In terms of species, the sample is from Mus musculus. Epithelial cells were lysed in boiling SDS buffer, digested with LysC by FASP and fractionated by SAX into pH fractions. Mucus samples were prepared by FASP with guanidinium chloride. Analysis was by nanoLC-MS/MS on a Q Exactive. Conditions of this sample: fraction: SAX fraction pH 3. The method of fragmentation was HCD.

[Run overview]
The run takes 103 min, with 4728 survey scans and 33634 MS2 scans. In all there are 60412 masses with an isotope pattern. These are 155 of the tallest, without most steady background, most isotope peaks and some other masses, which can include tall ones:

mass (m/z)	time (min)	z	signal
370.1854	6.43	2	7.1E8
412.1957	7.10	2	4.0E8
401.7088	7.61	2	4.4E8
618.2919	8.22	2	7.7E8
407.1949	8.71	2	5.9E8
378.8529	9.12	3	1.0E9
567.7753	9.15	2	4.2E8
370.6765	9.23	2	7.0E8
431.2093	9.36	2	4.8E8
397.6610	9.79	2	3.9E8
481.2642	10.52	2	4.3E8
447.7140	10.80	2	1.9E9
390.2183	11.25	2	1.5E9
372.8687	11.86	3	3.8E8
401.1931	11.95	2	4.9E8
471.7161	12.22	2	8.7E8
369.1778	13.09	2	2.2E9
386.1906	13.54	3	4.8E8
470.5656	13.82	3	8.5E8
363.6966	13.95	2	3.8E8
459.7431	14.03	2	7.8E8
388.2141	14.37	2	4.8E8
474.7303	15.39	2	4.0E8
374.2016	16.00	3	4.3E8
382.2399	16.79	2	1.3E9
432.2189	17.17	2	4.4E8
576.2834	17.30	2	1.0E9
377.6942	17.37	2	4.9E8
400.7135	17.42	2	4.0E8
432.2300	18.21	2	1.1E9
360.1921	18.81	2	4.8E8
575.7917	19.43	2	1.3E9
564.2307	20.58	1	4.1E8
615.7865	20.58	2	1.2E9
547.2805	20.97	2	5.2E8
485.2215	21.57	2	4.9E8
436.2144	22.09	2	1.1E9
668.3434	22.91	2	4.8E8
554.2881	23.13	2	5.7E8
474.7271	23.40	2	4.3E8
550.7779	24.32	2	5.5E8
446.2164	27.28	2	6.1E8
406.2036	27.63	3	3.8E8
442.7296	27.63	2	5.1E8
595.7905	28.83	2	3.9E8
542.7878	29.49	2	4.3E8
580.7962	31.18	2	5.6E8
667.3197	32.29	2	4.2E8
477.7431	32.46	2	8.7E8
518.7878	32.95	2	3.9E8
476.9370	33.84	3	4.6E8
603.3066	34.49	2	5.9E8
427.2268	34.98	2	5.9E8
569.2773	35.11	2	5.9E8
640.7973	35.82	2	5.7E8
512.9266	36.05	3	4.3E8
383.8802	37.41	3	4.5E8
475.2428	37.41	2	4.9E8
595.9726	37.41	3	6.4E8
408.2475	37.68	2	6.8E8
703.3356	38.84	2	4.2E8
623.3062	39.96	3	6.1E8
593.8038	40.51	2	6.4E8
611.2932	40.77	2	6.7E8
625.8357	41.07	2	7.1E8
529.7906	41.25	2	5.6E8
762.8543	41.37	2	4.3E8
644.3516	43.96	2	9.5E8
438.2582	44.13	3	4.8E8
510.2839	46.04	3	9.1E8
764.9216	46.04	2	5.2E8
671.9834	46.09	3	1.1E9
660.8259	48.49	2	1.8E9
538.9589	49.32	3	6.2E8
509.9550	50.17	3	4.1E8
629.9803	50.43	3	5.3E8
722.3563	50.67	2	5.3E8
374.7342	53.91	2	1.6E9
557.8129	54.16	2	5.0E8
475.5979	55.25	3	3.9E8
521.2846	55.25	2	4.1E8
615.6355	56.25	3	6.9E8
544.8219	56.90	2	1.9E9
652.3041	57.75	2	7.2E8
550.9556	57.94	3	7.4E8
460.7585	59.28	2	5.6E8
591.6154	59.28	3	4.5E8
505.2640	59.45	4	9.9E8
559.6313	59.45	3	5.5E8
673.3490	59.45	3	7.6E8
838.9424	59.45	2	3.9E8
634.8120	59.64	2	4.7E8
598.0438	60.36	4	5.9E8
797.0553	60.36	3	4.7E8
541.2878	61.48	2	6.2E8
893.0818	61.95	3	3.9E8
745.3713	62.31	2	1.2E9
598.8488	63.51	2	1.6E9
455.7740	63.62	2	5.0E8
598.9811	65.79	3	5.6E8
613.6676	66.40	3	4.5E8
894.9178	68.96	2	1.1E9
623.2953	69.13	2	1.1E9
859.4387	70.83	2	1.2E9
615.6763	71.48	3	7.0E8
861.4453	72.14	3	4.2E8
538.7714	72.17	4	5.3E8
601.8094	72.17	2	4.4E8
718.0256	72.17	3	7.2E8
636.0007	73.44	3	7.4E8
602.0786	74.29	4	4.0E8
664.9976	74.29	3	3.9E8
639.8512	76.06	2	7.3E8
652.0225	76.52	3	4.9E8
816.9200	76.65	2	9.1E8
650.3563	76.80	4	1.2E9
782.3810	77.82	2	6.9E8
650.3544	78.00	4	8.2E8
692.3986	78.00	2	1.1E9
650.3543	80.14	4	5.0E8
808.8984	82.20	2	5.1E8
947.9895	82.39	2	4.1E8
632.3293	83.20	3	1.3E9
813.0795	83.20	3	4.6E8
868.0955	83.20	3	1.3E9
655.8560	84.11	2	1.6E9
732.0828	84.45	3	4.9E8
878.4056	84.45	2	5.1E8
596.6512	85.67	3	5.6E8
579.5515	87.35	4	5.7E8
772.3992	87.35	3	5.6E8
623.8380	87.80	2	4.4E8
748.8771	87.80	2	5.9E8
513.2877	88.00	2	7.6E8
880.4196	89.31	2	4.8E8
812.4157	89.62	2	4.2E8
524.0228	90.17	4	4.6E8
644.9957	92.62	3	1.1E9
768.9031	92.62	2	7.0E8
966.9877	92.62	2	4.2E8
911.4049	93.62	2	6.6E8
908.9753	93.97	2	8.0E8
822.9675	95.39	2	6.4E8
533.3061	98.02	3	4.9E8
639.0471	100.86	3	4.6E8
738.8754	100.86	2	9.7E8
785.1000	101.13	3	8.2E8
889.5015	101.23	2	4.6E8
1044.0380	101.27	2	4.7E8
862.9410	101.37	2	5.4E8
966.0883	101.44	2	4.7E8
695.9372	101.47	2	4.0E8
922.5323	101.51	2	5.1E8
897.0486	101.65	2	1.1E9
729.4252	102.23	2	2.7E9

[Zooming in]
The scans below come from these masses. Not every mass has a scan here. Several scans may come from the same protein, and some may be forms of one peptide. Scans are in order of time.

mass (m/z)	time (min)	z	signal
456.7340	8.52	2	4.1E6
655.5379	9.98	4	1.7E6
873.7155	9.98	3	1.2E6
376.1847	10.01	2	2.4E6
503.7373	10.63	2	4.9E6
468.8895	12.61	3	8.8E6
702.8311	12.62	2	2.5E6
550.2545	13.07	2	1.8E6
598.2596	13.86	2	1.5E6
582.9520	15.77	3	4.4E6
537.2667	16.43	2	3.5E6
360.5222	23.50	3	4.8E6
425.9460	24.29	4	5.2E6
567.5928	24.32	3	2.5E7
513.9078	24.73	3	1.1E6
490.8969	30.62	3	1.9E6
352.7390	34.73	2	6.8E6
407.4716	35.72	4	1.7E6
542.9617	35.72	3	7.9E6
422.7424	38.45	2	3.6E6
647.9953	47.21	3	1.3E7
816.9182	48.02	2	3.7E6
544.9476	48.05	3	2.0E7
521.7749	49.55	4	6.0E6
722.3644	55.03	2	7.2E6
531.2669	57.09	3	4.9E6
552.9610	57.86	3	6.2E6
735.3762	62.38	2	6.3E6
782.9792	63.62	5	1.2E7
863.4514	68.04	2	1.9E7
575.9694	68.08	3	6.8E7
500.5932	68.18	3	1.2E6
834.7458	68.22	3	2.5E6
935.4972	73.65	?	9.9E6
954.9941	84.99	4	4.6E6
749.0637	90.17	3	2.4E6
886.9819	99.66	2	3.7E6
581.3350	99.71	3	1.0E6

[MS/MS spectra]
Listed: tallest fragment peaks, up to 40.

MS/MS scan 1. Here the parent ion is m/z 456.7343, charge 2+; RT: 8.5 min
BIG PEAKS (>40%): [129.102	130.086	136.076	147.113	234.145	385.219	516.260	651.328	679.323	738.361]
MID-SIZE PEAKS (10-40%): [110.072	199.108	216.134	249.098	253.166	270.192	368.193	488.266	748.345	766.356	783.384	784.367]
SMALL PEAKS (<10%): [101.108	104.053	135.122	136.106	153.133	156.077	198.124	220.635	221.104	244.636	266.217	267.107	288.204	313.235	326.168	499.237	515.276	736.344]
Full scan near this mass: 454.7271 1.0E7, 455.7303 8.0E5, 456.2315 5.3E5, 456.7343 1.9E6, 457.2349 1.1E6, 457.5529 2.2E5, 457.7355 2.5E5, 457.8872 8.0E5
Likeliest peptide: LRDMYSK
P(correct): 99%
Source protein: Apolipoprotein C-II (Apoc2, Q05020)
Peak labels: 129.102 [y1-H2O]; 136.076 [imm Y]; 651.328 [a5]; 130.086 [y1-NH3]; 516.260 [b4]; 385.219 [b3]; 147.113 [y1]; 679.323 [b5]; 234.145 [y2]; 738.361 [a6]; 253.166 [b2-NH3]; 766.356 [b6]; 368.193 [b3-NH3]; 488.266 [a4]; 216.134 [y2-H2O]; 748.345 [b6-H2O]; 270.192 [b2]; 101.108 [imm K]; 499.237 [b4-NH3]; 104.053 [imm M]

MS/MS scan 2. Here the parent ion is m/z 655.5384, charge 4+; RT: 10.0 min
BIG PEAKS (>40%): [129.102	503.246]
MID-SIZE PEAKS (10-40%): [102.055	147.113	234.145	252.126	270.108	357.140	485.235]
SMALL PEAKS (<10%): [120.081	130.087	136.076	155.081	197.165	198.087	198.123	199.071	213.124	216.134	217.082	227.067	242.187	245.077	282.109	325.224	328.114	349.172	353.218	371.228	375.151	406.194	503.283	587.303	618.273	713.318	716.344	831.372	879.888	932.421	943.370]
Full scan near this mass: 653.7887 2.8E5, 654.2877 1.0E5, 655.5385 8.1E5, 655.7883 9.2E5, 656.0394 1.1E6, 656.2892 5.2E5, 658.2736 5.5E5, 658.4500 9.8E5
Likeliest peptide: KIESEEDTNQERSPDNEDPGDSK
P(correct): 99%
Source protein: Golgi phosphoprotein 3-like (Golph3l, Q8R088)
Peak labels: 503.246 [y5]; 129.102 [y1-H2O]; 234.145 [y2]; 270.108 [int(DPG)]; 252.126 [y5++]; 102.055 [imm E]; 485.235 [y5-H2O]; 357.140 [int(PGDS)]; 147.113 [y1]; 618.273 [y6]; 406.194 [y4]; 831.372 [b7]; 199.071 [int(ES-H2O)]; 217.082 [int(ES)]; 371.228 [b3]; 716.344 [b6]; 587.303 [b5]; 216.134 [y2-H2O]; 353.218 [b3-H2O]; 245.077 [int(ED)]; 227.067 [int(ED-H2O)]; 349.172 [y3]; 932.421 [b8]; 155.081 [int(PG)]; 130.087 [y1-NH3]; 879.888 [b15++]; 242.187 [b2]

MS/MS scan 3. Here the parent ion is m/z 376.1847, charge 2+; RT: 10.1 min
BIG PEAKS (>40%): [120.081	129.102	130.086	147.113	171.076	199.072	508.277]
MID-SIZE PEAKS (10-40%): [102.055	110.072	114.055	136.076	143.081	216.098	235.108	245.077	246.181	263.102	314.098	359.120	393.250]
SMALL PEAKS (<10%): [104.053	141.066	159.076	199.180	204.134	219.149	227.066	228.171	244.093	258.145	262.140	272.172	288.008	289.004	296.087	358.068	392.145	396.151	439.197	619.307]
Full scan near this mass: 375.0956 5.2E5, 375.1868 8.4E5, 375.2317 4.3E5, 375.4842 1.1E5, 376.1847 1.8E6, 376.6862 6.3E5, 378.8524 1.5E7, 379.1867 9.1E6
Likeliest peptide: no reliable match

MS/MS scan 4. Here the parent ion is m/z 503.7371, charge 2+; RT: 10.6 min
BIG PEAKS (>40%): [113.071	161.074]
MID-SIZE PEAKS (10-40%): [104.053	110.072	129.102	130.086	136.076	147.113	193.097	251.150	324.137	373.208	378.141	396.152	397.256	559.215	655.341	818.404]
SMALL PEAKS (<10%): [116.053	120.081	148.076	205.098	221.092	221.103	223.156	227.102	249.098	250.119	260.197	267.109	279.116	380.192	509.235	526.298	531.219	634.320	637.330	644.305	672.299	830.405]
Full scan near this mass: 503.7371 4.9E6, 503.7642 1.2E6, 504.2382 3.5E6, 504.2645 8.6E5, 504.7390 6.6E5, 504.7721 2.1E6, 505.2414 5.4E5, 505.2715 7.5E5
Likeliest peptide: [+57.0215]-MYEEHLK
P(correct): 80%
Competing matches: M[+57.0215]YEEHLK, probability 10%
The fragments leave the site open.
Source protein: Enhancer of rudimentary homolog (Erh, P84089)
Peak labels (top candidate): 161.074 [a1]; 136.076 [imm Y]; 110.072 [imm H]; 129.102 [y1-H2O]; 396.152 [int(EEH)]; 324.137 [a2]; 147.113 [y1]; 818.404 [y6]; 655.341 [y5]; 130.086 [y1-NH3]; 397.256 [y3]; 378.141 [int(EEH-H2O)]; 251.150 [int(HL)]; 104.053 [imm M]; 559.215 [int(YEEH)]; 526.298 [y4]; 267.109 [int(EH)]; 260.197 [y2]; 223.156 [int(HL-CO)]; 509.235 [int(EEHL)]; 380.192 [int(EHL)]; 249.098 [int(EH-H2O)]; 637.330 [y5-H2O]

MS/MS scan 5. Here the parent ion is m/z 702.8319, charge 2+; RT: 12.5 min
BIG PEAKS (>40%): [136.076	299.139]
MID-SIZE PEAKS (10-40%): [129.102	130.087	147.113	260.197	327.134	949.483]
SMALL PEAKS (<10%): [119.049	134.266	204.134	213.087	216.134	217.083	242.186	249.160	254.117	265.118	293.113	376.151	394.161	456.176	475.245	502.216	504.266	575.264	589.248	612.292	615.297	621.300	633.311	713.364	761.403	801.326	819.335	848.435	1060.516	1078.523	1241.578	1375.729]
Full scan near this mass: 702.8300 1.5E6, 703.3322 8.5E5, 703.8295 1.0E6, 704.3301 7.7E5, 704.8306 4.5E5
Likeliest peptide: YYETSKEEDLK
P(correct): 99%
Source protein: Isoform 5 of Formin-1 (Fmn1, Q05860-5) (or a close relative)
Peak labels: 136.076 [imm Y]; 299.139 [a2]; 129.102 [y1-H2O]; 260.197 [y2]; 147.113 [y1]; 130.087 [y1-NH3]; 327.134 [b2]; 949.483 [y8]; 1078.523 [y9]; 848.435 [y7]; 216.134 [int(SK)]; 293.113 [int(YE)]; 761.403 [y6]; 1060.516 [y9-H2O]; 615.297 [y5-H2O]; 456.176 [b3]; 1241.578 [y10]; 265.118 [int(YE-CO)]; 504.266 [y4]; 376.151 [int(YET-H2O)]; 394.161 [int(YET)]; 633.311 [y5]; 242.186 [y2-H2O]; 621.300 [y10++]; 612.292 [y10-H2O++]; 502.216 [int(KEED)]; 475.245 [y8++]

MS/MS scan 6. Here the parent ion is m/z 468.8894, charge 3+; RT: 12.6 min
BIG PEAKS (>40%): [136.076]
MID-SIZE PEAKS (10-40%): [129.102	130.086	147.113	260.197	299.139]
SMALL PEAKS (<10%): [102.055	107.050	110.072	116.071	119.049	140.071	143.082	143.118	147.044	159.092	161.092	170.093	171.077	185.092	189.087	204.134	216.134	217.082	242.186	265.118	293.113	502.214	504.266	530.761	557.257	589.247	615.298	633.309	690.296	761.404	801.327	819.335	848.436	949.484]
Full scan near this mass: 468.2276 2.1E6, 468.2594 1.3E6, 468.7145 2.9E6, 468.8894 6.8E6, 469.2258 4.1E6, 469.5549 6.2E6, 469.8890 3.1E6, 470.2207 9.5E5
The same neutral mass as scan 5, in a different charge state and at about the same time. The peaks in common include scan 5's y1, y2, y4, y5, y6, y7 and y8.
Likeliest peptide: YYETSKEEDLK
P(correct): 98%
Source protein: Isoform 5 of Formin-1 (Fmn1, Q05860-5) (or a close relative)
Peak labels: 136.076 [imm Y]; 129.102 [y1-H2O]; 147.113 [y1]; 260.197 [y2]; 299.139 [a2]; 130.086 [y1-NH3]; 265.118 [int(YE-CO)]; 293.113 [int(YE)]; 949.484 [y8]; 216.134 [int(SK)]; 633.309 [y5]; 189.087 [int(TS)]; 848.436 [y7]; 242.186 [y2-H2O]; 161.092 [int(TS-CO)]; 502.214 [int(KEED)]; 615.298 [y5-H2O]; 761.404 [y6]; 102.055 [imm E]; 171.077 [int(TS-H2O)]; 504.266 [y4]; 530.761 [y9-H2O++]

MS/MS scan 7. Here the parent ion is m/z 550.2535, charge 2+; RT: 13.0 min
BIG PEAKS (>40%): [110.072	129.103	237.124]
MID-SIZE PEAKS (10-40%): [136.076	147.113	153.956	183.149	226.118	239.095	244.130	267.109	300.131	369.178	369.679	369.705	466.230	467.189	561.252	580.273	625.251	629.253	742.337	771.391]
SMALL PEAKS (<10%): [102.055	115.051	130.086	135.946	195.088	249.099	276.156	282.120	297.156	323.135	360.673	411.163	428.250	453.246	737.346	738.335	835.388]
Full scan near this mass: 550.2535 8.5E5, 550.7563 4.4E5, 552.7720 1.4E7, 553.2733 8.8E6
Likeliest peptide: TYPISM[+15.9949]DEK
P(correct): 99%
Source protein: Apolipoprotein C-II (Apoc2, Q05020)
Peak labels: 129.103 [y1-H2O]; 237.124 [a2]; 136.076 [imm Y]; 771.391 [y7-CH4SO]; 147.113 [y1]; 625.251 [y5]; 561.252 [y5-CH4SO]; 130.086 [y1-NH3]; 276.156 [y2]; 102.055 [imm E]; 835.388 [y7]; 738.335 [y6]

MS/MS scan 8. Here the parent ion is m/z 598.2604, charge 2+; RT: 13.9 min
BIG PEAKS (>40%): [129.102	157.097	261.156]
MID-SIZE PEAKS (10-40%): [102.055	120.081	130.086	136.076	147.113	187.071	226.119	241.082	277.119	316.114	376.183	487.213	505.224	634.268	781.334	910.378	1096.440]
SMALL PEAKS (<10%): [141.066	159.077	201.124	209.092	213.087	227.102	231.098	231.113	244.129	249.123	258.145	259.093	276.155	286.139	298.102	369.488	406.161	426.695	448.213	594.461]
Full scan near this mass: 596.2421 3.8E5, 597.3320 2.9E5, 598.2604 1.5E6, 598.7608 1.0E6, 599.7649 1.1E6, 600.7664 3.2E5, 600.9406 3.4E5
Likeliest peptide: VGEEFEEDNK
P(correct): 99%
Source protein: Retinoid-binding protein 7 (Rbp7, Q9EPC5)
Peak labels: 129.102 [a2]; 261.156 [y2]; 157.097 [b2]; 102.055 [imm E]; 120.081 [imm F]; 187.071 [int(GE)]; 147.113 [y1]; 505.224 [y4]; 241.082 [int(EE-H2O)]; 130.086 [y1-NH3]; 781.334 [y6]; 910.378 [y7]; 277.119 [int(EF)]; 634.268 [y5]; 316.114 [int(GEE)]; 376.183 [y3]; 1096.440 [y9]; 487.213 [y4-H2O]; 259.093 [int(EE)]; 159.077 [int(GE-CO)]; 231.098 [int(EE-CO)]; 286.139 [b3]; 258.145 [a3]; 249.123 [int(EF-CO)]; 298.102 [int(GEE-H2O)]; 244.129 [y2-NH3]; 406.161 [int(EEF)]

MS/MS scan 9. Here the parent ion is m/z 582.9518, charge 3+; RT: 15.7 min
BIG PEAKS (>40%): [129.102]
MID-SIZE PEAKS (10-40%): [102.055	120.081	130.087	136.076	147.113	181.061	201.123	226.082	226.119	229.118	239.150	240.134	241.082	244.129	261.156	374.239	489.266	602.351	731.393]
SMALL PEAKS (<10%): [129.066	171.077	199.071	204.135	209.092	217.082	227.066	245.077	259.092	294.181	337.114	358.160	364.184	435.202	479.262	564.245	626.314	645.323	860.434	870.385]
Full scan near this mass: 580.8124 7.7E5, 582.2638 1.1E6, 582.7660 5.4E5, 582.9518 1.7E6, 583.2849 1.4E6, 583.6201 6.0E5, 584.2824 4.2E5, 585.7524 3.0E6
Likeliest peptide: QKKEEEDEELDLNK
P(correct): 99%
Source protein: Wings apart-like protein homolog (Wapl, Q65Z40)
Peak labels: 129.102 [y1-H2O]; 102.055 [imm E]; 147.113 [y1]; 261.156 [y2]; 130.087 [y1-NH3]; 374.239 [y3]; 489.266 [y4]; 602.351 [y5]; 229.118 [int(LD)]; 244.129 [y2-NH3]; 120.081 [b2-H2O++]; 239.150 [b2-H2O]; 240.134 [b2-NH3]; 731.393 [y6]; 241.082 [int(EE-H2O)]; 201.123 [int(LD-CO)]; 245.077 [int(ED)]; 435.202 [b7-H2O++]; 626.314 [b5-NH3]; 860.434 [y7]; 564.245 [b9-H2O++]; 227.066 [int(ED-H2O)]; 217.082 [int(ED-CO)]; 259.092 [int(EE)]; 358.160 [int(ELD)]; 870.385 [b7-NH3]

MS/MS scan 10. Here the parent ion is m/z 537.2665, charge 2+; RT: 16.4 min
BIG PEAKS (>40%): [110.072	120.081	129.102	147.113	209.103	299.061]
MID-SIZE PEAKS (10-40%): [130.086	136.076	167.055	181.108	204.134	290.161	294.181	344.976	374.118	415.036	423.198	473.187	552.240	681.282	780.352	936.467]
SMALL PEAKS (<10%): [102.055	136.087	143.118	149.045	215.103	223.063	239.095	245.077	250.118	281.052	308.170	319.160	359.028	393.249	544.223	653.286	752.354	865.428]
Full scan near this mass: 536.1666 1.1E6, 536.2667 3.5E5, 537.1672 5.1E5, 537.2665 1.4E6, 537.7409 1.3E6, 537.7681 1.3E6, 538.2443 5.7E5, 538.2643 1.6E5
Likeliest peptide: HAVDEEVFK
P(correct): 99%
Source protein: Scaffold attachment factor B2 (Safb2, Q80YR5)
Peak labels: 110.072 [imm H]; 120.081 [imm F]; 209.103 [b2]; 129.102 [y1-H2O]; 147.113 [y1]; 181.108 [a2]; 681.282 [b6]; 130.086 [y1-NH3]; 294.181 [y2]; 290.161 [b3-H2O]; 374.118 [int(DEE)]; 473.187 [int(VDEE)]; 552.240 [b5]; 936.467 [y8]; 423.198 [b4]; 780.352 [b7]; 102.055 [imm E]; 245.077 [int(DE)]; 653.286 [a6]; 752.354 [a7]; 308.170 [b3]; 865.428 [y7]; 393.249 [y3]; 215.103 [int(VD)]

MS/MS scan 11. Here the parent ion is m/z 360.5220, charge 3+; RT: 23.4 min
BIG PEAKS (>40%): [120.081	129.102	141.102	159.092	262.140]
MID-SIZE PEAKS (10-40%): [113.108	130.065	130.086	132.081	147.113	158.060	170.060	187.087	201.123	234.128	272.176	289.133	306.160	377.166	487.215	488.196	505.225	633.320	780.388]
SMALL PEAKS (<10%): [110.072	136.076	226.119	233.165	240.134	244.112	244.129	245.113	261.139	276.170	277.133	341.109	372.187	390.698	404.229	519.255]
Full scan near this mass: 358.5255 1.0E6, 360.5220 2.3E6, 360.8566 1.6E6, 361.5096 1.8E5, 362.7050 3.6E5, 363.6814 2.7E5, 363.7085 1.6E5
Likeliest peptide: LWFKQDDK
P(correct): 99%
Source protein: Insulin-degrading enzyme (Ide, Q9JHR7)
Peak labels: 129.102 [y1-H2O]; 159.092 [imm W]; 120.081 [imm F]; 262.140 [y2]; 147.113 [y1]; 130.086 [y1-NH3]; 505.225 [y4]; 487.215 [y4-H2O]; 488.196 [y4-NH3]; 633.320 [y5]; 272.176 [a2]; 377.166 [y3]; 780.388 [y6]; 276.170 [int(FK)]; 372.187 [int(KQD)]; 245.113 [y2-NH3]; 244.129 [y2-H2O]; 404.229 [int(FKQ)]; 390.698 [y6++]; 244.112 [y4-H2O++]; 519.255 [int(FKQD)]

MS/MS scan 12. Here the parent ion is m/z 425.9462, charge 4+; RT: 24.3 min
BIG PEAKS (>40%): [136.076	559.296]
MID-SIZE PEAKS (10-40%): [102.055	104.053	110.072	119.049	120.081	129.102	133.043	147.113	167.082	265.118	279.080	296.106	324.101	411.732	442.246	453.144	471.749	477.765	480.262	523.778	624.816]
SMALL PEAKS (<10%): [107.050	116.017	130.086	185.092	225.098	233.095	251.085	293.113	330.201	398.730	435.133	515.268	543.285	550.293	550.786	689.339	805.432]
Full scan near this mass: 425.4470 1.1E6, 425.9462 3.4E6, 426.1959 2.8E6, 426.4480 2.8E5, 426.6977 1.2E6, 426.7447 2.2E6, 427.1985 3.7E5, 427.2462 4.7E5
Likeliest peptide: C[+57.0215]YEMASHLRRSQY
P(correct): 99%
Source protein: Profilin-1 (Pfn1, P62962)
Peak labels: 136.076 [imm Y]; 559.296 [y9++]; 296.106 [a2]; 453.144 [b3]; 523.778 [y8++]; 110.072 [imm H]; 104.053 [imm M]; 133.043 [a1]; 480.262 [y7++]; 624.816 [y10++]; 324.101 [b2]; 102.055 [imm E]; 411.732 [y6++]; 471.749 [y7-NH3++]; 689.339 [y11++]; 225.098 [int(SH)]; 805.432 [y6-NH3]; 550.786 [y9-NH3++]; 293.113 [y2-NH3]; 515.268 [y8-NH3++]; 435.133 [b3-H2O]; 550.293 [y9-H2O++]

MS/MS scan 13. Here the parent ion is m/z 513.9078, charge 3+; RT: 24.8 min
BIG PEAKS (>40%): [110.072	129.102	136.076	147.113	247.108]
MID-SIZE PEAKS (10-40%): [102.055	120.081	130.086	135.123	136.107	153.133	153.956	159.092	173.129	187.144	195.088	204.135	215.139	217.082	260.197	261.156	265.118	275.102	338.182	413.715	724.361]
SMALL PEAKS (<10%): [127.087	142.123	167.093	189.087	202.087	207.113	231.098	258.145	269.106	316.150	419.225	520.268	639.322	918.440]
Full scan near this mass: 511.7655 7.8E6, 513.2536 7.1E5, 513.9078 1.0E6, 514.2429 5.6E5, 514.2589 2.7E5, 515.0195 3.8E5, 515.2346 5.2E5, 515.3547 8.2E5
Likeliest peptide: EYDTIGHSAFTNGK
P(correct): 90%
Source protein: DnaJ homolog subfamily B member 9 (Dnajb9, Q9QYI6)
Peak labels: 136.076 [imm Y]; 129.102 [y1-H2O]; 110.072 [imm H]; 147.113 [y1]; 130.086 [y1-NH3]; 120.081 [imm F]; 195.088 [int(GH)]; 724.361 [y7]; 102.055 [a1]; 204.135 [y2]; 265.118 [a2]; 217.082 [int(DT)]; 187.144 [int(TI-CO)]; 275.102 [b2-H2O]; 215.139 [int(TI)]; 419.225 [y4]; 189.087 [int(DT-CO)]; 167.093 [int(GH-CO)]; 918.440 [y9]

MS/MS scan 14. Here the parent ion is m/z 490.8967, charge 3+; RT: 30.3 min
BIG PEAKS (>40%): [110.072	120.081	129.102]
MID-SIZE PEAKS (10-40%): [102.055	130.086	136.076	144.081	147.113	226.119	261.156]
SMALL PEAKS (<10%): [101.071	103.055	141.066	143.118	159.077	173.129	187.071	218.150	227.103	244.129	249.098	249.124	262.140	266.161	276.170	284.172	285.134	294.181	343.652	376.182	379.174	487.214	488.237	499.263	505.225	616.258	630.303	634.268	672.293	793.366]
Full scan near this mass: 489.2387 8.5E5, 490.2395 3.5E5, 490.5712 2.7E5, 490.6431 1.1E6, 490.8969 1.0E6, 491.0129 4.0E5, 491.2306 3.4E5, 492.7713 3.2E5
Against scan 8, the neutral mass is about 275.16 Da heavier. The peaks in common include scan 8's y1, y2, y3, y4 and y5.
Likeliest peptide: FKVGEEFEEDNK
P(correct): 99%
Source protein: Retinoid-binding protein 7 (Rbp7, Q9EPC5)
Peak labels: 120.081 [imm F]; 129.102 [y1-H2O]; 102.055 [imm E]; 147.113 [y1]; 130.086 [y1-NH3]; 261.156 [y2]; 634.268 [y5]; 505.225 [y4]; 376.182 [y3]; 616.258 [y5-H2O]; 487.214 [y4-H2O]; 244.129 [y2-NH3]; 276.170 [b2]

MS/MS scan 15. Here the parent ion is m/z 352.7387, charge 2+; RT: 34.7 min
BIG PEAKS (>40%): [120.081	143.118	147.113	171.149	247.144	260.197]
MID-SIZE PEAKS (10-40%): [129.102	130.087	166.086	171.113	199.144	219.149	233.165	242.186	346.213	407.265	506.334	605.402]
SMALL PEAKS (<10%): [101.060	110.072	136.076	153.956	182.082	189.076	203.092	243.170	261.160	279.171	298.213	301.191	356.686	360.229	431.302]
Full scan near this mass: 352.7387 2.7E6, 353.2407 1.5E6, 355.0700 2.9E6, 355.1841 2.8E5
Likeliest peptide: unidentified

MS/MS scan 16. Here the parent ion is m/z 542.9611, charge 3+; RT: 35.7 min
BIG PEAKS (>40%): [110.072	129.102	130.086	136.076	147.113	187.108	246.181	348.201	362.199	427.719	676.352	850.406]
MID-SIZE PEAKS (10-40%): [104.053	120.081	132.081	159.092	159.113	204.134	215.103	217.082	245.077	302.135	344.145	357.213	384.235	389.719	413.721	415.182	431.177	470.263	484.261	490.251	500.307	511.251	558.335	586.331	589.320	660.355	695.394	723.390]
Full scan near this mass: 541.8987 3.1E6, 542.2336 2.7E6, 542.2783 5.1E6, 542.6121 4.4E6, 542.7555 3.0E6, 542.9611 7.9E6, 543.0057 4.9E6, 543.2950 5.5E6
Likeliest peptide: STRLQHMILADDVK
P(correct): 90%
Source protein: N-acylneuraminate-9-phosphatase (Nanp, Q9CPT3)
Peak labels: 110.072 [imm H]; 129.102 [y1-H2O]; 147.113 [y1]; 246.181 [y2]; 130.086 [y1-NH3]; 362.199 [b6++]; 427.719 [b7++]; 586.331 [b5]; 723.390 [b6]; 104.053 [imm M]; 484.261 [b8++]; 660.355 [y6]; 695.394 [a6]; 415.182 [int(LADD)]; 558.335 [a5]
Further peaks fit a co-eluting peptide: GGIRYSTDVSVDEVK (3+), giving 384.235 [b4]; 490.251 [y4]; 589.320 [y5]; 676.352 [y6]; 850.406 [b8]

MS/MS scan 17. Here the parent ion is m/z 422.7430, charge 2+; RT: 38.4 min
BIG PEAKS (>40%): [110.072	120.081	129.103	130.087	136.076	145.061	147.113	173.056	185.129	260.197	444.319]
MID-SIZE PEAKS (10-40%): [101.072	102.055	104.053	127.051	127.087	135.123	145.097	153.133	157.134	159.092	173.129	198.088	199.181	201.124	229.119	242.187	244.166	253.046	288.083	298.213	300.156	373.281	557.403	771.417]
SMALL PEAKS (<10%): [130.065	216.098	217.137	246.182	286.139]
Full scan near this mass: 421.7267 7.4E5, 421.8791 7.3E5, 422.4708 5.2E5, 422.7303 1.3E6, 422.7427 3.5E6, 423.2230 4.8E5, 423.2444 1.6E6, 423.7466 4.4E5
Likeliest peptide: DGDLALLK
P(correct): 99%
Source protein: Isoform 5 of Formin-1 (Fmn1, Q05860-5)
Peak labels: 147.113 [y1]; 129.103 [y1-H2O]; 130.087 [y1-NH3]; 260.197 [y2]; 173.056 [b2]; 145.061 [a2]; 444.319 [y4]; 300.156 [int(DLA)]; 288.083 [b3]; 557.403 [y5]; 373.281 [y3]; 298.213 [int(LAL)]; 242.187 [y2-H2O]; 286.139 [int(GDL)]

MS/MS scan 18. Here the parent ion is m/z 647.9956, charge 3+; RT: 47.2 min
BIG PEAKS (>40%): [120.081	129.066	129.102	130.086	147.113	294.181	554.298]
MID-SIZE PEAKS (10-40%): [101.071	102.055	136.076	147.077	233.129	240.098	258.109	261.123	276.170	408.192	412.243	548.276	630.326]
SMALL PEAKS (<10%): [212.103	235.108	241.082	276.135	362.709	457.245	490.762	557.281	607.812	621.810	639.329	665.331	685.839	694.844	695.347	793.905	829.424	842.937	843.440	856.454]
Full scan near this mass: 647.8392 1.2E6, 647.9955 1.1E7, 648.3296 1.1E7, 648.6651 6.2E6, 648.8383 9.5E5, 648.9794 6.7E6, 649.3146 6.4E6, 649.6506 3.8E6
Likeliest peptide: EQVKREVEDFQPYFK
P(correct): 90%
Source protein: Peroxiredoxin-like 2A (Prxl2a, Q9CYH2)
Peak labels: 120.081 [imm F]; 129.102 [y1-H2O]; 294.181 [y2]; 554.298 [y4]; 147.113 [y1]; 130.086 [y1-NH3]; 240.098 [b2-H2O]; 233.129 [int(PY-CO)]; 261.123 [int(PY)]; 136.076 [imm Y]; 102.055 [a1]; 101.071 [imm Q]; 258.109 [b2]; 548.276 [b9-H2O++]; 408.192 [int(PYF)]; 276.170 [y2-H2O]; 685.839 [b11-H2O++]; 621.810 [b10-H2O++]; 241.082 [b2-NH3]; 276.135 [int(FQ)]; 843.440 [y13++ isotope]; 457.245 [y3]; 557.281 [b9++]; 695.347 [b11++ isotope]; 842.937 [y13++]; 694.844 [b11++]; 829.424 [y6]; 665.331 [y5-NH3]; 490.762 [b8-H2O++]

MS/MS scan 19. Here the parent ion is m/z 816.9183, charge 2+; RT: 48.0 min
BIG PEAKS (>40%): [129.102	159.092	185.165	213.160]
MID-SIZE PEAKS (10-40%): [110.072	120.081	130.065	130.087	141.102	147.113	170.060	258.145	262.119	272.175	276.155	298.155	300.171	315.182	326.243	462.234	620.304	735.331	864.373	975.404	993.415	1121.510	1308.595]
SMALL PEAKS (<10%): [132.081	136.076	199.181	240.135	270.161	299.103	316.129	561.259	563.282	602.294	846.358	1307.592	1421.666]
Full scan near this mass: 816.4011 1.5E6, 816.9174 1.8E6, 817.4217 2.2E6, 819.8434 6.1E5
Likeliest peptide: VIIWKEEN[+0.9840]GTWEK
P(correct): 99%
Source protein: Protein SEC13 homolog (Sec13, Q9D1M0)
Peak labels: 185.165 [a2]; 213.160 [b2]; 159.092 [imm W]; 129.102 [y1-H2O]; 620.304 [y5]; 258.145 [y2-H2O]; 147.113 [y1]; 735.331 [y6]; 993.415 [y8]; 1121.510 [y9]; 130.087 [y1-NH3]; 276.155 [y2]; 864.373 [y7]; 326.243 [b3]; 300.171 [int(IW)]; 975.404 [y8-H2O]; 462.234 [y3]; 315.182 [int(WK)]; 272.175 [int(IW-CO)]; 1308.595 [y10 isotope]; 1307.592 [y10]; 846.358 [y7-H2O]; 316.129 [int(WE)]; 602.294 [y5-H2O]; 563.282 [y4]; 561.259 [y9++]

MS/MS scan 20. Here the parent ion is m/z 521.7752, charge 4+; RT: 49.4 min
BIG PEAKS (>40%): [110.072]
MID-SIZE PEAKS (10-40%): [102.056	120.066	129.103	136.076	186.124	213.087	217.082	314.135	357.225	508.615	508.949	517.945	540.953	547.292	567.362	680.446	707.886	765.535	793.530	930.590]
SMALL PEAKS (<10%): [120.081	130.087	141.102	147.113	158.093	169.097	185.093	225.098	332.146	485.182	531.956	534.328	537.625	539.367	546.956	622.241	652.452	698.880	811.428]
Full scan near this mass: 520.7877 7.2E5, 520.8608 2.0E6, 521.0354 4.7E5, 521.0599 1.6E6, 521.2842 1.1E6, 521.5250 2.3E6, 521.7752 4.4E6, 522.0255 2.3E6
Likeliest peptide: RLSPLLLHHTMDHSIPDT with an M+1 precursor
P(correct): 99%
Source protein: Syntenin-2 (Sdcbp2, Q99JZ0)
Peak labels: 110.072 [imm H]; 120.066 [y1]; 707.886 [b12++]; 213.087 [int(PD)]; 793.530 [b7]; 357.225 [b3]; 314.135 [y3-H2O]; 567.362 [b5]; 680.446 [b6]; 930.590 [b8]; 217.082 [y2-H2O]; 102.056 [y1-H2O]; 765.535 [a7]; 517.945 [b13+++]; 547.292 [b14+++ isotope]; 698.880 [b12-H2O++]; 485.182 [int(HTMD)]; 539.367 [a5]; 546.956 [b14+++]; 225.098 [int(HS)]; 332.146 [y3]; 185.093 [int(SP)]; 652.452 [a6]; 534.328 [b9++]

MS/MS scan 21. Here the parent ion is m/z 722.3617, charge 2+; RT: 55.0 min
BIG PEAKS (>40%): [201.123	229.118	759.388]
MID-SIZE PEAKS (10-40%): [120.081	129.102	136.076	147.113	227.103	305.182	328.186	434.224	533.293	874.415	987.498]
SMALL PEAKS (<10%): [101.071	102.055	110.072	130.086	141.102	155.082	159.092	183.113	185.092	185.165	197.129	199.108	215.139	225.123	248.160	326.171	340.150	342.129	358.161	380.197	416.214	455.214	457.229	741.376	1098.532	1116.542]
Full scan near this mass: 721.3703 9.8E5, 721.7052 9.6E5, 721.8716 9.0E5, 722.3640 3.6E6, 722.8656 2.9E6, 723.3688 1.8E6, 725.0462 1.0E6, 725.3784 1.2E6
Likeliest peptide: DLVELDPEVEGTK
P(correct): 99%
Source protein: Golgi phosphoprotein 3-like (Golph3l, Q8R088)
Peak labels: 201.123 [a2]; 229.118 [b2]; 759.388 [y7]; 129.102 [y1-H2O]; 874.415 [y8]; 328.186 [b3]; 227.103 [int(PE)]; 434.224 [y4]; 147.113 [y1]; 305.182 [y3]; 533.293 [y5]; 987.498 [y9]; 326.171 [int(LDP)]; 130.086 [y1-NH3]; 1116.542 [y10]; 455.214 [int(ELDP)]; 342.129 [int(DPE)]; 457.229 [b4]; 358.161 [int(ELD)]; 248.160 [y2]; 416.214 [y4-H2O]; 741.376 [y7-H2O]; 102.055 [imm E]; 1098.532 [y10-H2O]; 340.150 [int(ELD-H2O)]; 199.108 [int(PE-CO)]; 380.197 [y7++]

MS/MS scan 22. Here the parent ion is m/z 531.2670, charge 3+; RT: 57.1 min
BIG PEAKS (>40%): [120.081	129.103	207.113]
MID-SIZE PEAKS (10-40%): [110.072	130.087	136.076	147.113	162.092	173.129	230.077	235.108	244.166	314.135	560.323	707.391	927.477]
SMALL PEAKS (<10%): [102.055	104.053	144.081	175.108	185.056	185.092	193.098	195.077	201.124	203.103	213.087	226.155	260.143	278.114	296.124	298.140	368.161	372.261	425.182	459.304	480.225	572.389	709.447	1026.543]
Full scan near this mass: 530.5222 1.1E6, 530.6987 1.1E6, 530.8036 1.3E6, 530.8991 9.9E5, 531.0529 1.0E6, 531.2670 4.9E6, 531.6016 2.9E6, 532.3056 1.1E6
Likeliest peptide: SFETTVGYFGMKPK
P(correct): 99%
Source protein: Isoform 5 of Formin-1 (Fmn1, Q05860-5) (or a close relative)
Peak labels: 207.113 [a2]; 129.103 [y1-H2O]; 120.081 [imm F]; 136.076 [imm Y]; 244.166 [y2]; 927.477 [y8]; 173.129 [int(TV-CO)]; 560.323 [y5]; 707.391 [y6]; 147.113 [y1]; 235.108 [b2]; 130.087 [y1-NH3]; 185.092 [int(TT-H2O)]; 102.055 [imm E]; 372.261 [y3]; 226.155 [y2-H2O]; 201.124 [int(TV)]; 260.143 [int(MK)]; 425.182 [int(GYFG)]; 203.103 [int(TT)]; 368.161 [int(GYF)]; 175.108 [int(TT-CO)]; 1026.543 [y9]; 104.053 [imm M]

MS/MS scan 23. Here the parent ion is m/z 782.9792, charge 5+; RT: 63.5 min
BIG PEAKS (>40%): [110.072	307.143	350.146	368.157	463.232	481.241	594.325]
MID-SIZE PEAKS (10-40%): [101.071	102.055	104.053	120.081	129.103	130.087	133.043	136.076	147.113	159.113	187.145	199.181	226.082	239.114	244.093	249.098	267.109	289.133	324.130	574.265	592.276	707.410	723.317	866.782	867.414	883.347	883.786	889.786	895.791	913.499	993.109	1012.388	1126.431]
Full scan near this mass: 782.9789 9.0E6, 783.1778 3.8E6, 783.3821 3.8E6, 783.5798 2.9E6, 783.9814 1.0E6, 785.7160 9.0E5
Likeliest peptide: no peptide assigned

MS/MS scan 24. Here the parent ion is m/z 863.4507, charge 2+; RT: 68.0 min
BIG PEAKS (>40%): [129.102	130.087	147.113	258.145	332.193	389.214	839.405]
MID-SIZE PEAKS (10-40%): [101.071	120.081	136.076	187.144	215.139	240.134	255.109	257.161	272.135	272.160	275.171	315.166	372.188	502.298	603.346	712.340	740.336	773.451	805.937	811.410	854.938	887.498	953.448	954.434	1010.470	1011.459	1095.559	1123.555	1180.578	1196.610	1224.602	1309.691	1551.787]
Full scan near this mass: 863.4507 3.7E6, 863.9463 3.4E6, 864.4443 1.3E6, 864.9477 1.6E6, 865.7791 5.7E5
Likeliest peptide: DRSSFFVNGLTLGGQK
P(correct): 99%
Source protein: Profilin-1 (Pfn1, P62962)
Peak labels: 129.102 [y1-H2O]; 389.214 [y4]; 147.113 [y1]; 839.405 [b7]; 332.193 [y3]; 258.145 [y2-NH3]; 130.087 [y1-NH3]; 740.336 [b6]; 603.346 [y6]; 502.298 [y5]; 811.410 [a7]; 1010.470 [b9]; 120.081 [imm F]; 257.161 [y2-H2O]; 101.071 [imm Q]; 773.451 [y8]; 854.938 [precursor-NH3++]; 1095.559 [a10]; 372.188 [y4-NH3]; 953.448 [b8]; 255.109 [b2-NH3]; 1123.555 [b10]; 712.340 [a6]; 1224.602 [b11]; 805.937 [y15++]; 275.171 [y2]; 272.135 [b2]; 1196.610 [a11]; 887.498 [y9]; 187.144 [int(LT-CO)]; 315.166 [y3-NH3]; 272.160 [int(GLT)]; 215.139 [int(LT)]

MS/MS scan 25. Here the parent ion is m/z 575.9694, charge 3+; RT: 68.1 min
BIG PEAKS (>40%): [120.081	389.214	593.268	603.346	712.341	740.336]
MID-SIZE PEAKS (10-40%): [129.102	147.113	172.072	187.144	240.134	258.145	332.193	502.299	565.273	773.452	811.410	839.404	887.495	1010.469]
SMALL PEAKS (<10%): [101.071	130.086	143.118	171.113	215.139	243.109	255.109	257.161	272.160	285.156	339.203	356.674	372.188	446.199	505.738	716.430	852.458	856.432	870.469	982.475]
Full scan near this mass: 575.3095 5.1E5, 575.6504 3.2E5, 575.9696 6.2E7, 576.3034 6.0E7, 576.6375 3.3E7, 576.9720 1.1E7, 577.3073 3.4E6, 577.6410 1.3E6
The same neutral mass as scan 24, at another charge and at about the same time. Shared peaks include scan 24's b9, y1, y3, y4, y5, y6, y8 and y9.
Likeliest peptide: DRSSFFVNGLTLGGQK
P(correct): 99%
Source protein: Profilin-1 (Pfn1, P62962)
Peak labels: 120.081 [imm F]; 740.336 [b6]; 593.268 [b5]; 389.214 [y4]; 603.346 [y6]; 712.341 [a6]; 502.299 [y5]; 811.410 [a7]; 565.273 [a5]; 773.452 [y8]; 839.404 [b7]; 887.495 [y9]; 129.102 [y1-H2O]; 332.193 [y3]; 187.144 [int(LT-CO)]; 147.113 [y1]; 1010.469 [b9]; 258.145 [y2-NH3]; 172.072 [int(NG)]; 870.469 [y9-NH3]; 215.139 [int(LT)]; 716.430 [y7]; 446.199 [b4]; 372.188 [y4-NH3]; 257.161 [y2-H2O]; 130.086 [y1-NH3]; 255.109 [b2-NH3]; 243.109 [int(GGQ)]; 982.475 [a9]; 101.071 [imm Q]; 143.118 [int(GL-CO)]; 285.156 [int(NGL)]; 272.160 [int(GLT)]; 505.738 [b9++]; 171.113 [int(GL)]

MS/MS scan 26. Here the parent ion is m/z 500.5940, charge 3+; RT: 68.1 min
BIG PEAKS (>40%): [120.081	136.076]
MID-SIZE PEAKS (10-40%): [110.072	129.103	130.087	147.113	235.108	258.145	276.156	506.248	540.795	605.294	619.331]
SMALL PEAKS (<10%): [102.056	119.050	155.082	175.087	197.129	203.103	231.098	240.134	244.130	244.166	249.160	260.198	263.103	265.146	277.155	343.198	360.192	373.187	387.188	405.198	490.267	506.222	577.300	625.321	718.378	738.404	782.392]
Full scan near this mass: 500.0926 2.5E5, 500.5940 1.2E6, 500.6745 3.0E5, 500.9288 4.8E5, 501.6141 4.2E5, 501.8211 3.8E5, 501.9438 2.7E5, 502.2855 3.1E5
Likeliest peptide: DFKDVIYLTEEK
P(correct): 99%
Source protein: Ubiquitin-protein ligase E3A (Ube3a, O08759)
Peak labels: 136.076 [imm Y]; 120.081 [imm F]; 129.103 [y1-H2O]; 235.108 [a2]; 147.113 [y1]; 605.294 [b5]; 619.331 [y5]; 258.145 [y2-H2O]; 276.156 [y2]; 130.087 [y1-NH3]; 506.248 [y4]; 231.098 [int(TE)]; 387.188 [y3-H2O]; 249.160 [int(IY-CO)]; 506.222 [b4]; 782.392 [y6]; 718.378 [b6]; 277.155 [int(IY)]; 102.056 [imm E]; 343.198 [int(KDV)]; 405.198 [y3]; 203.103 [y3++]; 244.130 [int(KD)]; 263.103 [b2]; 373.187 [b3-H2O]; 577.300 [a5]; 490.267 [int(FKDV)]

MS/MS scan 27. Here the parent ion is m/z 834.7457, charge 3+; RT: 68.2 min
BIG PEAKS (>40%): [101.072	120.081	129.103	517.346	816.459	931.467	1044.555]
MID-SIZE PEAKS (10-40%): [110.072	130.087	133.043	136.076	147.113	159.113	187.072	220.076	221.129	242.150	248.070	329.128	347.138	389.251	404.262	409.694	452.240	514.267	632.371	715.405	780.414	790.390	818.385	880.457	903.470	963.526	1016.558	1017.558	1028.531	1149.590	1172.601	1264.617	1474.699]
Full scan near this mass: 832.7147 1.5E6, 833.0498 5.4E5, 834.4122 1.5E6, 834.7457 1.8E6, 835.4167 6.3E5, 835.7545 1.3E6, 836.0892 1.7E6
Likeliest peptide: C[+57.0215]SVIRDSLLQDGEFTM[+15.9949]DLRTK with an M+2 precursor
P(correct): 99%
Source protein: Profilin-1 (Pfn1, P62962)
Peak labels: 120.081 [imm F]; 517.346 [y4]; 931.467 [b8]; 129.103 [y1-H2O]; 1044.555 [b9]; 816.459 [y7-CH4SO]; 101.072 [imm Q]; 903.470 [a8]; 147.113 [y1]; 818.385 [b7]; 963.526 [y8-CH4SO]; 1017.558 [a9 isotope]; 1016.558 [a9]; 880.457 [y7]; 248.070 [b2]; 632.371 [y5]; 133.043 [a1]; 329.128 [b3-H2O]; 404.262 [y3]; 347.138 [b3]; 130.087 [y1-NH3]; 242.150 [int(LQ)]; 220.076 [a2]; 187.072 [int(GE)]; 1172.601 [b10]; 790.390 [a7]; 409.694 [b7++]; 1149.590 [y10-CH4SO]; 1264.617 [y11-CH4SO]; 514.267 [y8++]

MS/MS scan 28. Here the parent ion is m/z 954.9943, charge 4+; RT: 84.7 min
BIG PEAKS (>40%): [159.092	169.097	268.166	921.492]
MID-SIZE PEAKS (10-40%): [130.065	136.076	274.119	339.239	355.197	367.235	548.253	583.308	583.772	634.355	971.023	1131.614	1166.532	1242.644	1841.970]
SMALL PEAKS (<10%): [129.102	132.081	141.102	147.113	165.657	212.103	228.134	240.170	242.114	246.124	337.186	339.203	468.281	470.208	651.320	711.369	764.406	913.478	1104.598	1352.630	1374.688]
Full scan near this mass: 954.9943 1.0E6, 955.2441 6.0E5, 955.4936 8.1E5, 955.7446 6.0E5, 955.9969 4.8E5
Likeliest peptide: INNAHTIGC[+57.0215]NAVSWAPAVVPGSLIDQPSGQKPNYIK
P(correct): 90%
Source protein: Protein SEC13 homolog (Sec13, Q9D1M0)
Peak labels: 268.166 [int(PAV)]; 169.097 [int(AP)]; 921.492 [y17++]; 159.092 [imm W]; 367.235 [int(PAVV)]; 1841.970 [y17]; 634.355 [y5]; 1131.614 [y10]; 583.308 [int(PGSLID)]; 136.076 [imm Y]; 583.772 [b11++]; 548.253 [b10++]; 274.119 [int(SW)]; 1166.532 [b11]; 971.023 [y18++]; 1242.644 [y11-NH3]; 355.197 [int(PGSL)]; 1104.598 [y21++]; 242.114 [int(PGS)]; 1374.688 [y12]; 339.203 [int(APAV)]; 212.103 [int(PN)]; 468.281 [int(PGSLI)]; 651.320 [b6]; 141.102 [int(AP-CO)]; 1352.630 [b13]; 129.102 [y1-H2O]; 147.113 [y1]; 228.134 [b2]; 764.406 [b7]; 246.124 [int(SW-CO)]

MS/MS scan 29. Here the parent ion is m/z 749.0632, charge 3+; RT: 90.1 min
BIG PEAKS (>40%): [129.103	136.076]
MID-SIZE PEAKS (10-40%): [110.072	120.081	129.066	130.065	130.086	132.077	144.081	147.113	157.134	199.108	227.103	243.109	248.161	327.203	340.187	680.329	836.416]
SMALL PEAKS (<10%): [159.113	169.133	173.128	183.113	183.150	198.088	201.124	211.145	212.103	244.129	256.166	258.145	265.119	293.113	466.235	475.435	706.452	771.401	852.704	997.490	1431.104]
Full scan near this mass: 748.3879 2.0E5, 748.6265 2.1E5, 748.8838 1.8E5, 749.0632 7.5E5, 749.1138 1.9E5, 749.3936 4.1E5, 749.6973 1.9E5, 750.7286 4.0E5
Likeliest peptide: no reliable match

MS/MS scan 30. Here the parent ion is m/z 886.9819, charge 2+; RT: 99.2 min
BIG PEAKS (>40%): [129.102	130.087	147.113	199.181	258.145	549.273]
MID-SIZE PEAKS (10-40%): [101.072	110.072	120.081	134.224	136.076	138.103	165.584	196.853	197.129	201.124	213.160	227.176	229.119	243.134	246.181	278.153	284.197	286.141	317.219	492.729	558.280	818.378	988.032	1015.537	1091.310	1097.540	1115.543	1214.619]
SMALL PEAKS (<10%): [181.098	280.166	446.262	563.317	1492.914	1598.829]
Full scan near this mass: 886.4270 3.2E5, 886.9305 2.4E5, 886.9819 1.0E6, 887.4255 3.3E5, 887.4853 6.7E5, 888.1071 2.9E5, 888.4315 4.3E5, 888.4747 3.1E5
Likeliest peptide: EFGDRVNPLSVLEAVK
P(correct): 90%
Source protein: Peroxiredoxin-like 2A (Prxl2a, Q9CYH2)
Peak labels: 147.113 [y1]; 130.087 [y1-NH3]; 129.102 [y1-H2O]; 549.273 [b10-H2O++]; 120.081 [imm F]; 818.378 [b7]; 246.181 [y2]; 1214.619 [b11]; 1097.540 [b10-H2O]; 317.219 [y3]; 201.124 [int(LS)]; 243.134 [int(LE)]; 213.160 [int(VL)]; 558.280 [b10++]; 1115.543 [b10]; 446.262 [y4]

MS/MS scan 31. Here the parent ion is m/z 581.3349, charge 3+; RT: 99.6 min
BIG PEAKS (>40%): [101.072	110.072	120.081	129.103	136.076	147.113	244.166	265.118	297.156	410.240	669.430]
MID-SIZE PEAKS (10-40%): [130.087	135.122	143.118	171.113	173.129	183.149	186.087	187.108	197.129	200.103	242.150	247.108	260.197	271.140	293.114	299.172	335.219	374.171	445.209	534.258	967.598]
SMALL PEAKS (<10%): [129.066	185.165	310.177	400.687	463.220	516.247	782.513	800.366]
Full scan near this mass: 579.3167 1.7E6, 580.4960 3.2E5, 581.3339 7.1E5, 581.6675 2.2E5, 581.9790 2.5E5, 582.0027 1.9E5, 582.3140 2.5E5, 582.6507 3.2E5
Likeliest peptide: EYVAAQLGQLPAQLLK
P(correct): 99%
Source protein: Scaffold attachment factor B2 (Safb2, Q80YR5)
Peak labels: 669.430 [y6]; 297.156 [int(PAQ)]; 129.103 [y1-H2O]; 101.072 [imm Q]; 410.240 [int(QLPA)]; 136.076 [imm Y]; 265.118 [a2]; 147.113 [y1]; 445.209 [b4-H2O]; 335.219 [y6++]; 374.171 [b3-H2O]; 130.087 [y1-NH3]; 242.150 [int(VAA)]; 260.197 [y2]; 299.172 [int(QLG)]; 967.598 [y9]; 271.140 [int(AAQ)]; 293.114 [b2]; 534.258 [b5]; 463.220 [b4]; 782.513 [y7]; 516.247 [b5-H2O]

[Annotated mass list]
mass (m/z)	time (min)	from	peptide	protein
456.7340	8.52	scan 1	LRDMYSK	Apoc2
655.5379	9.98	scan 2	KIESEEDTNQERSPDNEDPGDSK	Golph3l
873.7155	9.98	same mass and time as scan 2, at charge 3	KIESEEDTNQERSPDNEDPGDSK	Golph3l
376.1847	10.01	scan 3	unknown	-
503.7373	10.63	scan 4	[+57.0215]-MYEEHLK (site uncertain)	Erh
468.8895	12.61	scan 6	YYETSKEEDLK	Fmn1 (or a close relative)
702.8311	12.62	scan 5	YYETSKEEDLK	Fmn1 (or a close relative)
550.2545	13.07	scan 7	TYPISM[+15.9949]DEK	Apoc2
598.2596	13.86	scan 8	VGEEFEEDNK	Rbp7
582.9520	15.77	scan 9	QKKEEEDEELDLNK	Wapl
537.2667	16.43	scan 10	HAVDEEVFK	Safb2
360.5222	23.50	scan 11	LWFKQDDK	Ide
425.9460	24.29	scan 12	C[+57.0215]YEMASHLRRSQY	Pfn1
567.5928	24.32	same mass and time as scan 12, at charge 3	C[+57.0215]YEMASHLRRSQY	Pfn1
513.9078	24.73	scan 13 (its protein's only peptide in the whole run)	EYDTIGHSAFTNGK	Dnajb9 (rests on one peptide)
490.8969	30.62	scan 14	FKVGEEFEEDNK	Rbp7
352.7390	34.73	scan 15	unknown	-
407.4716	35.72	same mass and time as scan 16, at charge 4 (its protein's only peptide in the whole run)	STRLQHMILADDVK	Nanp (rests on one peptide)
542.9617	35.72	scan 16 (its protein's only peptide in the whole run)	STRLQHMILADDVK	Nanp (rests on one peptide)
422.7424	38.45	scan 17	DGDLALLK	Fmn1
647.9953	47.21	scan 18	EQVKREVEDFQPYFK	Prxl2a
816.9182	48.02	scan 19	VIIWKEEN[+0.9840]GTWEK	Sec13
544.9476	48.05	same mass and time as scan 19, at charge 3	VIIWKEEN[+0.9840]GTWEK	Sec13
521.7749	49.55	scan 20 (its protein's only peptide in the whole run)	RLSPLLLHHTMDHSIPDT with an M+1 precursor	Sdcbp2 (rests on one peptide)
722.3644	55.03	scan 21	DLVELDPEVEGTK	Golph3l
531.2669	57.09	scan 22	SFETTVGYFGMKPK	Fmn1 (or a close relative)
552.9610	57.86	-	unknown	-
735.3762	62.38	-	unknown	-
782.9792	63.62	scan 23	unknown	-
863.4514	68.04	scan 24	DRSSFFVNGLTLGGQK	Pfn1
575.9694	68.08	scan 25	DRSSFFVNGLTLGGQK	Pfn1
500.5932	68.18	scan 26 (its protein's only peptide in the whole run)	DFKDVIYLTEEK	Ube3a (rests on one peptide)
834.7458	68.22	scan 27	C[+57.0215]SVIRDSLLQDGEFTM[+15.9949]DLRTK with an M+2 precursor	Pfn1
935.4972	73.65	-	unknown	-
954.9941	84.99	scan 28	INNAHTIGC[+57.0215]NAVSWAPAVVPGSLIDQPSGQKPNYIK	Sec13
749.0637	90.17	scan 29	unknown	-
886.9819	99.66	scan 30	EFGDRVNPLSVLEAVK	Prxl2a
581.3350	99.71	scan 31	EYVAAQLGQLPAQLLK	Safb2

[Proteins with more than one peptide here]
- Scans 1 and 7: 2 peptides of Apolipoprotein C-II (Apoc2, Q05020). These scans cover residues 59-74 of its 97 residues.
- Scans 2 and 21: 2 peptides of Golgi phosphoprotein 3-like (Golph3l, Q8R088). These scans cover residues 20-42 and 256-268 of its 285 residues.
- Scans 5, 6, 17 and 22: 3 peptides of Isoform 5 of Formin-1 (Fmn1, Q05860-5). These scans cover residues 301-308, 894-904 and 1112-1125 of its 1204 residues. 2 of the peptides could also come from a close relative.
- Scans 8 and 14: 2 peptides of Retinoid-binding protein 7 (Rbp7, Q9EPC5). These scans cover residues 65-76 of its 134 residues.
- Scans 10 and 31: 2 peptides of Scaffold attachment factor B2 (Safb2, Q80YR5). These scans cover residues 159-183 of its 991 residues.
- Scans 12, 24, 25 and 27: 3 peptides of Profilin-1 (Pfn1, P62962). These scans cover residues 55-91 and 128-140 of its 140 residues.
- Scans 18 and 30: 2 peptides of Peroxiredoxin-like 2A (Prxl2a, Q9CYH2). These scans cover residues 104-118 and 191-206 of its 218 residues.
- Scans 19 and 28: 2 peptides of Protein SEC13 homolog (Sec13, Q9D1M0). These scans cover residues 83-95 and 145-180 of its 322 residues.